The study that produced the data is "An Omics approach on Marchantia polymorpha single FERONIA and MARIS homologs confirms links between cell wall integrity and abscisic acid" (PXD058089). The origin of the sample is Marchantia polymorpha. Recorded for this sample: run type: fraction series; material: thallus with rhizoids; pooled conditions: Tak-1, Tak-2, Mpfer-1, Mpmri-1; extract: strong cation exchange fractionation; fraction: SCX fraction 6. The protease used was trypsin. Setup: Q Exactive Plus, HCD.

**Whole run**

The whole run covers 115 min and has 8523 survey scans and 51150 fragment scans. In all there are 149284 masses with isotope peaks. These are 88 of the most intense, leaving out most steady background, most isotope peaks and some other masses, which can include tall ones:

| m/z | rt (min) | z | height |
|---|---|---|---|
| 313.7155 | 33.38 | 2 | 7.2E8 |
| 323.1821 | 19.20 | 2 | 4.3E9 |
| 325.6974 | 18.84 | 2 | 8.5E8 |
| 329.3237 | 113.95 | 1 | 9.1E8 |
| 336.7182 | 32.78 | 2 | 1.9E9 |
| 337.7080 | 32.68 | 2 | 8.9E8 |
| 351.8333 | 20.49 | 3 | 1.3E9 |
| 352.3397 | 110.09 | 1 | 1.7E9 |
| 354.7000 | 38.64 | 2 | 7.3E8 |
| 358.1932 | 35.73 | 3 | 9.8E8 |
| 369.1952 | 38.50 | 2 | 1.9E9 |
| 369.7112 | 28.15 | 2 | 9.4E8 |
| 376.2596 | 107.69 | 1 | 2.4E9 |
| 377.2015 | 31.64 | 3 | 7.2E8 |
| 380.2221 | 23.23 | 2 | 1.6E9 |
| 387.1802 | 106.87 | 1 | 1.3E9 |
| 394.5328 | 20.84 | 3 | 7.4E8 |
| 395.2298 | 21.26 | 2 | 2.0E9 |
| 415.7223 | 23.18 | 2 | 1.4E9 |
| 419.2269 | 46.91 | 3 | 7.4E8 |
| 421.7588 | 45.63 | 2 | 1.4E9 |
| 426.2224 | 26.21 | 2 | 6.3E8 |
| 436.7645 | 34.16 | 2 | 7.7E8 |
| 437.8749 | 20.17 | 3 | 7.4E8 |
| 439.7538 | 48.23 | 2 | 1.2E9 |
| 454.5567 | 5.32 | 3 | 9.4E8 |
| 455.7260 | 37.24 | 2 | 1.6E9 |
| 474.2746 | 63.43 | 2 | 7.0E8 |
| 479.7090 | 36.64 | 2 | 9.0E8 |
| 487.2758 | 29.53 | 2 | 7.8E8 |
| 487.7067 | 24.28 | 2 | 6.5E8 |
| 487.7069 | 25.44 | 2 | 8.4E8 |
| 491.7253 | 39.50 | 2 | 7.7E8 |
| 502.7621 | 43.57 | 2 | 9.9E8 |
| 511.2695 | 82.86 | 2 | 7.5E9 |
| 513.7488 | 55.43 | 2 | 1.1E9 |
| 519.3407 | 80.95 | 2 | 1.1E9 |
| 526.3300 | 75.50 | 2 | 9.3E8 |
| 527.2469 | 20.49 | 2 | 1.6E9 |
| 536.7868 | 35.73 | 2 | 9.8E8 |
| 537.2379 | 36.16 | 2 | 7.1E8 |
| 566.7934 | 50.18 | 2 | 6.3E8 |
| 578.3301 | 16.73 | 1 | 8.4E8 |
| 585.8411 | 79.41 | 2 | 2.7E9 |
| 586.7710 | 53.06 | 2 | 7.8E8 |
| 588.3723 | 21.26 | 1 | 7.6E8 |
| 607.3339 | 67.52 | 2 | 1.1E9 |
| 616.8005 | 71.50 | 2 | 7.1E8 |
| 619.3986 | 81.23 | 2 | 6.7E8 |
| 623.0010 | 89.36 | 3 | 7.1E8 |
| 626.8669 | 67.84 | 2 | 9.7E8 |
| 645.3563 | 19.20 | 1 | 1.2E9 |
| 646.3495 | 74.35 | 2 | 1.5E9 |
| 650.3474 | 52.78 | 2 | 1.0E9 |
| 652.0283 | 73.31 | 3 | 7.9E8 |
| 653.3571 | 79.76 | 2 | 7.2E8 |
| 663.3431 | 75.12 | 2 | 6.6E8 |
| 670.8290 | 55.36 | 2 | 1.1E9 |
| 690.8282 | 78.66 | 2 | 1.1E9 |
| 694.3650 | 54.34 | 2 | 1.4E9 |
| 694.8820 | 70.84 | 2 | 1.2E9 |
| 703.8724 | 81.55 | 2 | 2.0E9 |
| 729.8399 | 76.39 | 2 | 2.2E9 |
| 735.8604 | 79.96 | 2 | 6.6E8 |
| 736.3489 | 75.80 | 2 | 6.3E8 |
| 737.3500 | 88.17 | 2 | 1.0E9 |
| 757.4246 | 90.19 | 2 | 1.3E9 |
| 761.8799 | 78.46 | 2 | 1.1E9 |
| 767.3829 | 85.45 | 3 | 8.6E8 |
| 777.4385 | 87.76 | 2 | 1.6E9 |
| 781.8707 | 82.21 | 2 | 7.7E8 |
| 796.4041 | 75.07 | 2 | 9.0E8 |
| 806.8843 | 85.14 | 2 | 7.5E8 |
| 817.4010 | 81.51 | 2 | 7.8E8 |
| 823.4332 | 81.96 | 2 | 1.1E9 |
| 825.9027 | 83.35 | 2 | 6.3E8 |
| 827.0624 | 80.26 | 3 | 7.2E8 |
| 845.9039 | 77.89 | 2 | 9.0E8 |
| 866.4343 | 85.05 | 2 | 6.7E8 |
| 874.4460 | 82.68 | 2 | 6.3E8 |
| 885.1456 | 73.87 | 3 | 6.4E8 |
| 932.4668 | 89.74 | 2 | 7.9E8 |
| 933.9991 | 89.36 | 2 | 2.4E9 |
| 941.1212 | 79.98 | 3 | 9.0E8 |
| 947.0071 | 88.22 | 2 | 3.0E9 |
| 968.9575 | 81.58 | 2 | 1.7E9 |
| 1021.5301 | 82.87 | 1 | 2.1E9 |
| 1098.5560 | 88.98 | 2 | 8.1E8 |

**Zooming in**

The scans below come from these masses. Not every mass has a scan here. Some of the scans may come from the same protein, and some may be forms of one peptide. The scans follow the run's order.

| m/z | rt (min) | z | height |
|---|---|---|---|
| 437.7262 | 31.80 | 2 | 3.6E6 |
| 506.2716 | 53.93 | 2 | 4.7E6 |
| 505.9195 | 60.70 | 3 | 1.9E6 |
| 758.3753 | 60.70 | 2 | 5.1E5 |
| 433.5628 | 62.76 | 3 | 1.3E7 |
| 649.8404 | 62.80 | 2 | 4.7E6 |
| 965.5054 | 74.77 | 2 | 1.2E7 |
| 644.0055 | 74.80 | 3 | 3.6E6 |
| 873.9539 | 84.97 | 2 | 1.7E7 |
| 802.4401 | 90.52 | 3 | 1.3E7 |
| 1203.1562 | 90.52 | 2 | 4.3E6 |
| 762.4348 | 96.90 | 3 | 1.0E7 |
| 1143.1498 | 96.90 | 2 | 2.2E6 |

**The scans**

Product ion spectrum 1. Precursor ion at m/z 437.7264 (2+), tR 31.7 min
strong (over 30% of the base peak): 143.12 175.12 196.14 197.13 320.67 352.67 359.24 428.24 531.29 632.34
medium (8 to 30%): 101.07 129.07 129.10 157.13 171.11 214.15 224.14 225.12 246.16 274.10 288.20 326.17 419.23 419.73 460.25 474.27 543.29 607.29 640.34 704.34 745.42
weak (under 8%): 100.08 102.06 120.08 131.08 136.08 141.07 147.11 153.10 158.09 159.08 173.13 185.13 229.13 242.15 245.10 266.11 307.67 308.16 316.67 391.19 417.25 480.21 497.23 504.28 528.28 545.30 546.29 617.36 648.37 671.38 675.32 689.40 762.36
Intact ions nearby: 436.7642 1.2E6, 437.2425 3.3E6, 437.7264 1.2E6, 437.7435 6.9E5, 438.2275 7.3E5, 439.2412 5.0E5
Peak assignments: y1 +R 175.12 | y4 +EVG 460.25 | y5 +M[Oxidation] 607.29 | y6 +P 704.34 | y6(2+) 352.67 | b2 +GI 171.11 | y1-NH3 158.09 | y5-CH4SO 543.29 | y6-CH4SO 640.34 | y6-CH4SO(2+) 320.67 | b2-H2O 153.10 | a2 143.12 | E immonium 102.06
Proposed peptides: {"GIPM[Oxidation]EVGR": "99%"}

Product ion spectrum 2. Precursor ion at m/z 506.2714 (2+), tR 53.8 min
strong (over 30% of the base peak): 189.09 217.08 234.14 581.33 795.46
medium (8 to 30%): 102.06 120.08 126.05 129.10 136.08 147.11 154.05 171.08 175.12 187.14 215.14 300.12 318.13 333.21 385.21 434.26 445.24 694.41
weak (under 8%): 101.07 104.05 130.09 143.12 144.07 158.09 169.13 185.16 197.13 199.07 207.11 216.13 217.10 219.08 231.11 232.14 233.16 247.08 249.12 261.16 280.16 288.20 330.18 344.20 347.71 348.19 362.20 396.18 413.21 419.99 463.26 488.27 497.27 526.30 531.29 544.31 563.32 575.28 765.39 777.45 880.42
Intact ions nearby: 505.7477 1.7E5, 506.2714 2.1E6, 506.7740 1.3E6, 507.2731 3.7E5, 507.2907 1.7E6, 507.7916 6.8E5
Peak assignments: y1 +K 147.11 | y2 +S 234.14 | y3 +V 333.21 | y4 +T 434.26 | y5 +F 581.33 | y6 +I 694.41 | y6(2+) 347.71 | y7 +T 795.46 | b2 +SE 217.08 | b3 +T 318.13 | y1-H2O 129.10 | y1-NH3 130.09 | y2-H2O 216.13 | y5-H2O 563.32 | y7-H2O 777.45 | b2-H2O 199.07 | b3-H2O 300.12 | b4-H2O 413.21 | a2 189.09 | p-H2O(2+) 497.27 | int TI-CO 187.14 | int TI-H2O 197.13 | int TI 215.14 | int FT-H2O 231.11 | int IF-CO 233.16 | int FT 249.12 | int IF 261.16 | int TIF-H2O 344.20 | int TIF 362.20 | int TIFT 463.26 | E immonium 102.06 | F immonium 120.08
Proposed peptides: {"SETIFTVSK": "99%"}

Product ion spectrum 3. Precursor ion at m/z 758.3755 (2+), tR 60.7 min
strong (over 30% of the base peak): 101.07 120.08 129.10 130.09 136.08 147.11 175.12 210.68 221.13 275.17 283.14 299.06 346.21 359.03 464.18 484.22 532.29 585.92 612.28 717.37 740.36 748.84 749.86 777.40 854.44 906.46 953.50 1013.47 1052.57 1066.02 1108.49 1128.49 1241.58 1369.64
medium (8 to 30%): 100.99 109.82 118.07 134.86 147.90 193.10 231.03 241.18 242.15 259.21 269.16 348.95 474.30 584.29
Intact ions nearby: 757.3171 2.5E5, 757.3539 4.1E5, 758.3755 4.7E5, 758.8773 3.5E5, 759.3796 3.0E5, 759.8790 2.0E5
Peak assignments: y1 +K 147.11 | y2 +Q 275.17 | y6 717.37 | y7 +H 854.44 | y8 +V 953.50 | y9 +V 1052.57 | b4 464.18 | b9 1013.47 | b10 +D 1128.49 | b11 +L 1241.58 | b12 +Q 1369.64 | y1-H2O 129.10 | y1-NH3 130.09 | b11-H2O(2+) 612.28 | a2 193.10 | p-NH3(2+) 749.86 | Q immonium 101.07 | Y immonium 136.08
Proposed peptides: {"GYDQVVHDVDLQK": "99%"}

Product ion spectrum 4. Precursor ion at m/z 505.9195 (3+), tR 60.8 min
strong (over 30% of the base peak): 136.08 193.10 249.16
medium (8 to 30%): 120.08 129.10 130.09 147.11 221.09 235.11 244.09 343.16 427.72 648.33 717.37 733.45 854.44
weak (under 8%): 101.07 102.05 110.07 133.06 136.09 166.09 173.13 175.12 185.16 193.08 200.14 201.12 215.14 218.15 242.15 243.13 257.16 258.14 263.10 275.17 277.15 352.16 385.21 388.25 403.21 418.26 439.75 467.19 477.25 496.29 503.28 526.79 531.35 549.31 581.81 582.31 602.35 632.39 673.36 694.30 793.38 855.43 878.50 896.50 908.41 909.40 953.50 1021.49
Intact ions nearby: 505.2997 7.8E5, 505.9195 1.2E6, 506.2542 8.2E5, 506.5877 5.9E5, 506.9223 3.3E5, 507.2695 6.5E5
Same neutral mass as scan 3, in a different charge state and at about the same time. Recurring here: scan 3's y1, y2, y6, y7 and y8.
Peak assignments: y1 +K 147.11 | y2 +Q 275.17 | y3 +L 388.25 | y4 +D 503.28 | y5 +V 602.35 | y6 +D 717.37 | y7 +H 854.44 | y7(2+) 427.72 | y8 +V 953.50 | y8(2+) 477.25 | y9(2+) +V 526.79 | y11(2+) +DQ 648.33 | b2 +GY 221.09 | y1-H2O 129.10 | y1-NH3 130.09 | y2-H2O 257.16 | y2-NH3 258.14 | y10-H2O(2+) 581.81 | y10-NH3(2+) 582.31 | a2 193.10 | int LQ 242.15 | int DQ 244.09 | int DQV 343.16 | int VHD 352.16 | int HDVD 467.19 | Q immonium 101.07 | H immonium 110.07 | Y immonium 136.08
Proposed peptides: {"GYDQVVHDVDLQK": "99%"}
Further peaks fit a co-eluting peptide: LYTTISIAK [z=2] - y2 218.15 | b2 277.15 | y4 418.26 | y5 531.35 | y6 632.39 | y7 733.45 | y8 896.50

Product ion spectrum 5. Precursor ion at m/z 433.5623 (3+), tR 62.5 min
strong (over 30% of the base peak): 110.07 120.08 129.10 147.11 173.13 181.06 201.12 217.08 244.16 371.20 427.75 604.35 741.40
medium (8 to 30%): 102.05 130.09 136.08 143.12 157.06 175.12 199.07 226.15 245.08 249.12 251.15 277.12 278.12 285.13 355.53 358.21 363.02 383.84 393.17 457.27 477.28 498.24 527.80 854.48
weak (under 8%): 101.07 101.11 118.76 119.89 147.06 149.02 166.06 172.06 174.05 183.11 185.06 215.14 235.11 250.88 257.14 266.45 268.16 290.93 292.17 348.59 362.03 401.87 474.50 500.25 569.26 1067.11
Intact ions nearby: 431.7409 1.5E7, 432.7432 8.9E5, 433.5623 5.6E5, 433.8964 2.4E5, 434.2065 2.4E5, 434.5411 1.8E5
Peak assignments: y1 +K 147.11 | y2 +P 244.16 | y3 +N 358.21 | y4 +V 457.27 | y5 +F 604.35 | y6 +H 741.40 | y6(2+) 371.20 | y7 +I 854.48 | y7(2+) 427.75 | y8(2+) +V 477.28 | y9(2+) +T 527.80 | b2 +DE 245.08 | y1-H2O 129.10 | y1-NH3 130.09 | y2-H2O 226.15 | a2 217.08 | int TV-CO 173.13 | int TV-H2O 183.11 | int TV 201.12 | int IH 251.15 | int HF-CO 257.14 | int HF 285.13 | int HFVN 498.24 | K immonium 101.11 | E immonium 102.05 | H immonium 110.07 | F immonium 120.08
Proposed peptides: {"DETVIHFVNPK": "99%"}

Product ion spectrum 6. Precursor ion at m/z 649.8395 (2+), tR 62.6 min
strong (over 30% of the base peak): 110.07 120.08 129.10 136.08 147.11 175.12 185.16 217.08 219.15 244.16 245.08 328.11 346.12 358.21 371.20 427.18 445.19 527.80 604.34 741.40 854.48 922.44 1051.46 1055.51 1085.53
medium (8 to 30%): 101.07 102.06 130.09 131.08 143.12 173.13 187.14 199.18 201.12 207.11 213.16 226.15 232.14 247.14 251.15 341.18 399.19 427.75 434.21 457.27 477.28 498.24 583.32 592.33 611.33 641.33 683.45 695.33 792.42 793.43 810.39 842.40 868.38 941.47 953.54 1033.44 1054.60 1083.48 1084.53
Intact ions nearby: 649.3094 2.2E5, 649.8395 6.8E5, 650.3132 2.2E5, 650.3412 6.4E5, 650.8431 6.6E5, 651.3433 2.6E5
Same neutral mass as scan 5, at another charge and at about the same time. The peaks in common include that scan's y4, y5, y6, y6(2+), y7, y7(2+), y8(2+) and y9(2+).
Peak assignments: y1 +K 147.11 | y2 +P 244.16 | y3 +N 358.21 | y4 +V 457.27 | y5 +F 604.34 | y6 +H 741.40 | y6(2+) 371.20 | y7 +I 854.48 | y7(2+) 427.75 | y8 +V 953.54 | y8(2+) 477.28 | y9 +T 1054.60 | y9(2+) 527.80 | y10(2+) +E 592.33 | b2 +DE 245.08 | b3 +T 346.12 | b4 +V 445.19 | b6 +IH 695.33 | b7 +F 842.40 | b8 +V 941.47 | b9 +N 1055.51 | y1-H2O 129.10 | y1-NH3 130.09 | y2-H2O 226.15 | y3-NH3 341.18 | y10-H2O(2+) 583.32 | b3-H2O 328.11 | b4-H2O 427.18 | a2 217.08 | p-NH3(2+) 641.33 | int TV-CO 173.13 | int VI-CO 185.16 | int TV 201.12 | int VI 213.16 | int FV-CO 219.15 | int FV 247.14 | int IH 251.15 | int HFVN 498.24 | E immonium 102.06 | H immonium 110.07 | F immonium 120.08
Proposed peptides: {"DETVIHFVNPK": "99%"}

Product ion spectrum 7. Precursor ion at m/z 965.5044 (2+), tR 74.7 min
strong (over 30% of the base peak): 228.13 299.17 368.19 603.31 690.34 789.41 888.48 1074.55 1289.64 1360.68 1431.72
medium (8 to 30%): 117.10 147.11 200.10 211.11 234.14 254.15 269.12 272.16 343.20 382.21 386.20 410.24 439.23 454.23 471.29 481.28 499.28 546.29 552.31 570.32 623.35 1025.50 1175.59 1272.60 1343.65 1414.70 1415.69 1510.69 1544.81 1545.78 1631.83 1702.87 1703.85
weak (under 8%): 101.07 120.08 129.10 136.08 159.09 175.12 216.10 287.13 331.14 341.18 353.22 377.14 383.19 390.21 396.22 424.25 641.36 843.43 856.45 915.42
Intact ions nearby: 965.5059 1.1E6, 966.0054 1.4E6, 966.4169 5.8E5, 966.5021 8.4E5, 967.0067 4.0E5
Peak assignments: y1 +K 147.11 | y2 +S 234.14 | y5 +PSQ 546.29 | y6 +G 603.31 | y7 +S 690.34 | y8 +V 789.41 | y9 +V 888.48 | y10 +W 1074.55 | y11 +T 1175.59 | y12 +N 1289.64 | y13 +A 1360.68 | y14 +A 1431.72 | y15 +I 1544.81 | y16 +S 1631.83 | y17 +A 1702.87 | b2 +VQ 228.13 | b3 +A 299.17 | b4 +S 386.20 | b5 +I 499.28 | b6 +A 570.32 | b7 +A 641.36 | b9 +NT 856.45 | y1-H2O 129.10 | y13-NH3 1343.65 | y14-NH3 1414.70 | y17-NH3(2+) 843.43 | b2-NH3 211.11 | b4-H2O 368.19 | b5-H2O 481.28 | b6-H2O 552.31 | b7-H2O 623.35 | b10-NH3 1025.50 | a5 471.29 | int QA 200.10 | int NT 216.10 | int ASI-H2O 254.15 | int QAS-H2O 269.12 | int ASI 272.16 | int QAS 287.13 | int VSGP 341.18 | int ASIA 343.20 | Q immonium 101.07 | W immonium 159.09
Proposed peptides: {"VQASIAANTWVVSGPSQSK": "99%"}

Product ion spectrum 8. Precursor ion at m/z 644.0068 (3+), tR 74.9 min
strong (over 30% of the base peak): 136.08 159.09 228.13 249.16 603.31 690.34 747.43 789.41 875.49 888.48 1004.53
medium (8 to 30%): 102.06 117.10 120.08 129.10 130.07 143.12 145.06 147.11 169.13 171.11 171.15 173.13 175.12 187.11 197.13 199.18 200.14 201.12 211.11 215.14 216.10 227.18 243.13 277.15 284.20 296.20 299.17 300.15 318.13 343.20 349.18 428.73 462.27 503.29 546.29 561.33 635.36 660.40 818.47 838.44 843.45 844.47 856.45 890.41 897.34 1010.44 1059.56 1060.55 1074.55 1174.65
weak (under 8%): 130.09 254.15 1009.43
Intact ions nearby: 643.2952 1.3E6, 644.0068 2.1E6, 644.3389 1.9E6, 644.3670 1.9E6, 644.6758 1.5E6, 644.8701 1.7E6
The same neutral mass as scan 7, at another charge and at about the same time. Recurring here: scan 7's b9, y1, y5, y6, y7, y8, y9 and y10.
Peak assignments: y1 +K 147.11 | y5 546.29 | y6 +G 603.31 | y7 +S 690.34 | y8 +V 789.41 | y9 +V 888.48 | y10 +W 1074.55 | b2 +VQ 228.13 | b3 +A 299.17 | b9 856.45 | y1-H2O 129.10 | y1-NH3 130.09 | b2-NH3 211.11 | b9-H2O 838.44 | a2 200.14 | int ASIA 343.20 | W immonium 159.09
Proposed peptides: {"VQASIAANTWVVSGPSQSK": "99%"}
Further peaks fit a co-eluting peptide: LGLEGASVVISSR [z=2] - b2 171.11 | y1 175.12 | b3 284.20 | y3 349.18 | y4 462.27 | y5 561.33 | y6 660.40 | y7 747.43 | y8 818.47 | y9 875.49 | y10 1004.53

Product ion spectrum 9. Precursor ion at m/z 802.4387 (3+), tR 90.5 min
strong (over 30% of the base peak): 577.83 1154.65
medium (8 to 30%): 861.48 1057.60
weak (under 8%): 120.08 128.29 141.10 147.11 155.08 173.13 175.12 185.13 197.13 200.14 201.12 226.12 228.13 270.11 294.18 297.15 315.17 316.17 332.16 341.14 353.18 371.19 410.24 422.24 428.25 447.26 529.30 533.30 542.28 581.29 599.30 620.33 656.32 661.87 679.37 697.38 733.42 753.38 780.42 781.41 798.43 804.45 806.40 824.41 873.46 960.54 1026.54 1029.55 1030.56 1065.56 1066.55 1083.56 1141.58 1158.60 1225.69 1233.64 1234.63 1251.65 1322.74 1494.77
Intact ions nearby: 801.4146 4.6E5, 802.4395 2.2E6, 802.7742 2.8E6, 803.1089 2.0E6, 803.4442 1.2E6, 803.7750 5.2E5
Peak assignments: y1 +R 175.12 | y5 533.30 | y6 +S 620.33 | y7 +L 733.42 | y9 +GA 861.48 | y10 +V 960.54 | y11 +P 1057.60 | y11(2+) 529.30 | y12 +P 1154.65 | y12(2+) 577.83 | y13 +A 1225.69 | y14 +P 1322.74 | y14(2+) 661.87 | y16 +DG 1494.77 | b2 +QV 228.13 | b3 +S 315.17 | b4 +L 428.25 | b7 +PTA 697.38 | b8 +T 798.43 | b10 +LD 1026.54 | b11 +G 1083.56 | b13 +PA 1251.65 | y9-H2O(2+) 422.24 | b3-H2O 297.15 | b4-H2O 410.24 | b7-H2O 679.37 | b8-H2O 780.42 | b8-NH3 781.41 | b13-H2O 1233.64 | b13-NH3 1234.63 | a2 200.14 | int GP 155.08 | int SL-CO 173.13 | int AL 185.13 | int PV 197.13 | int SL 201.12 | int GPA 226.12 | int DGP 270.11 | int PPV 294.18 | int DGPA 341.14 | int PTAT 371.19 | int PTATLD 599.30
Proposed peptides: {"QVSLPTATLDGPAPPVGALSSALSR": "99%"}

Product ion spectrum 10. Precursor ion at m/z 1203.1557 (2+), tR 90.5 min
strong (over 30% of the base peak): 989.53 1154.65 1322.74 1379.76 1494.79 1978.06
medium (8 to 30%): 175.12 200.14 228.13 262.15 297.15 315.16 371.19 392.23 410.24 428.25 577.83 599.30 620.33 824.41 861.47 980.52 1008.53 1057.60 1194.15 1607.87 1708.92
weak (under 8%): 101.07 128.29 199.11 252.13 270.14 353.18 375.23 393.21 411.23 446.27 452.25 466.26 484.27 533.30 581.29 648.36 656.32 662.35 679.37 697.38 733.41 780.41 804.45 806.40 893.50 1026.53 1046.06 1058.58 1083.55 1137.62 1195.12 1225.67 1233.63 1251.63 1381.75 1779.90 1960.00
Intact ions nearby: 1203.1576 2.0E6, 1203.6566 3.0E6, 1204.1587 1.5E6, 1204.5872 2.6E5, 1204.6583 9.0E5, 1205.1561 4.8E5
Same neutral mass as scan 9, in a different charge state and at about the same time. Shared peaks include scan 9's y7, y9, y11, y12, y12(2+), y13, y14 and y16.
Peak assignments: y1 +R 175.12 | y2 +S 262.15 | y3 +L 375.23 | y4 +A 446.27 | y5 +S 533.30 | y6 +S 620.33 | y7 +L 733.41 | y8 +A 804.45 | y9 +G 861.47 | y11 +PV 1057.60 | y12 +P 1154.65 | y12(2+) 577.83 | y13 +A 1225.67 | y14 +P 1322.74 | y15 +G 1379.76 | y16 +D 1494.79 | y17 +L 1607.87 | y18 +T 1708.92 | y21 +PTA 1978.06 | y21(2+) 989.53 | y22(2+) +L 1046.06 | b2 +QV 228.13 | b3 +S 315.16 | b4 +L 428.25 | b7 +PTA 697.38 | b10 +TLD 1026.53 | b11 +G 1083.55 | b21 1960.00 | y12-NH3 1137.62 | y21-H2O(2+) 980.52 | b3-H2O 297.15 | b4-H2O 410.24 | b4-NH3 411.23 | b7-H2O 679.37 | b8-H2O 780.41 | b9-H2O 893.50 | b10-H2O 1008.53 | b13-H2O 1233.63 | a1 101.07 | a2 200.14 | p-H2O(2+) 1194.15 | int PT 199.11 | int PTA-H2O 252.13 | int PTA 270.14 | int PTAT 371.19 | int PTATL 484.27 | int PTATLD 599.30
Proposed peptides: {"QVSLPTATLDGPAPPVGALSSALSR": "99%"}

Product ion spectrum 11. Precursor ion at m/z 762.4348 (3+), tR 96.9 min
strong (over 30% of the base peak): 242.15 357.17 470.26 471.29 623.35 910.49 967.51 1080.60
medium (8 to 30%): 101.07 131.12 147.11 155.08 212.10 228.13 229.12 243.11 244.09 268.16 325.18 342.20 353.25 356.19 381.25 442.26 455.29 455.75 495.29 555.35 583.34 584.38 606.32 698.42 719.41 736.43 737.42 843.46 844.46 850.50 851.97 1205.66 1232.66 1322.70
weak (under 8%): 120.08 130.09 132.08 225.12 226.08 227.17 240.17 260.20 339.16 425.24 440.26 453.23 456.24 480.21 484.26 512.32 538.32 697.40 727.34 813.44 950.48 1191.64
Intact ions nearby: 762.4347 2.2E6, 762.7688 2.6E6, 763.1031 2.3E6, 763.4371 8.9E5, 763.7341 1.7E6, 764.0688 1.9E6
Peak assignments: y1 +K 147.11 | y2 +L 260.20 | y4 +PN 471.29 | y5 +L 584.38 | y6 +N 698.42 | y7 +D 813.44 | y8 +P 910.49 | y8(2+) 455.75 | y9 +G 967.51 | y9(2+) 484.26 | y10 +L 1080.60 | y12 +NQ 1322.70 | y16(2+) 851.97 | b2 +LQ 242.15 | b3 +D 357.17 | b4 +L 470.26 | b5 +L 583.34 | b7 +PG 737.42 | b8 +I 850.50 | y1-NH3 130.09 | y9-NH3 950.48 | y11-NH3 1191.64 | y16-NH3(2+) 843.46 | b2-NH3 225.12 | b3-H2O 339.16 | b4-NH3 453.23 | b7-H2O 719.41 | a4 442.26 | a5 555.35 | int PG 155.08 | int PN 212.10 | int LL 227.17 | int IN 228.13 | int DL 229.12 | int NQ 243.11 | int QD 244.09 | int LPG 268.16 | int NLP 325.18 | int DLL 342.20 | int INQ 356.19 | int LLPG 381.25 | int PGIIN 495.29 | int PGIINQ 623.35 | Q immonium 101.07
Proposed peptides: {"LQDLLPGIINQLGPDNLPNLK": "99%"}

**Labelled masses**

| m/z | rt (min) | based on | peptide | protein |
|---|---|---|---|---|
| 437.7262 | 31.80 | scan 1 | GIPM[Oxidation]EVGR | 1-deoxy-D-xylulose-5-phosphate synthase (A0A176VFQ7) |
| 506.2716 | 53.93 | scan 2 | SETIFTVSK | 1-deoxy-D-xylulose-5-phosphate synthase (A0A176VFQ7) |
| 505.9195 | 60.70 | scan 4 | GYDQVVHDVDLQK | a variant or close relative of 1-deoxy-D-xylulose-5-phosphate synthase (A0A176VFQ7) |
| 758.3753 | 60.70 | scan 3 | GYDQVVHDVDLQK | a variant or close relative of 1-deoxy-D-xylulose-5-phosphate synthase (A0A176VFQ7) |
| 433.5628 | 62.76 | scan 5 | DETVIHFVNPK | Nascent polypeptide-associated complex subunit beta (A0AAF6AMH8) |
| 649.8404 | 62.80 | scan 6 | DETVIHFVNPK | Nascent polypeptide-associated complex subunit beta (A0AAF6AMH8) |
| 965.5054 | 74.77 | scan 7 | VQASIAANTWVVSGPSQSK | Nascent polypeptide-associated complex subunit beta (A0AAF6AMH8) |
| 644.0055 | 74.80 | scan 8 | VQASIAANTWVVSGPSQSK | Nascent polypeptide-associated complex subunit beta (A0AAF6AMH8) |
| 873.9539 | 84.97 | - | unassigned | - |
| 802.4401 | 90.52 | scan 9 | QVSLPTATLDGPAPPVGALSSALSR | 1-deoxy-D-xylulose-5-phosphate synthase (A0A176VFQ7) |
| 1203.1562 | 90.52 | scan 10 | QVSLPTATLDGPAPPVGALSSALSR | 1-deoxy-D-xylulose-5-phosphate synthase (A0A176VFQ7) |
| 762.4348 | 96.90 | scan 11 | LQDLLPGIINQLGPDNLPNLK | Nascent polypeptide-associated complex subunit beta (A0AAF6AMH8) |
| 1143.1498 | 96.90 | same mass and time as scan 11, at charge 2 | LQDLLPGIINQLGPDNLPNLK | Nascent polypeptide-associated complex subunit beta (A0AAF6AMH8) |

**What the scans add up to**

- Scans 1, 2, 3, 4, 9 and 10: 4 peptides of 1-deoxy-D-xylulose-5-phosphate synthase (AXG93_909s1130, A0A176VFQ7) or of its close relatives.
- Scans 5, 6, 7, 8 and 11: 3 peptides of Nascent polypeptide-associated complex subunit beta (Mp_1g07270, A0AAF6AMH8). These scans cover residues 62-91 and 93-113 of its 153 residues.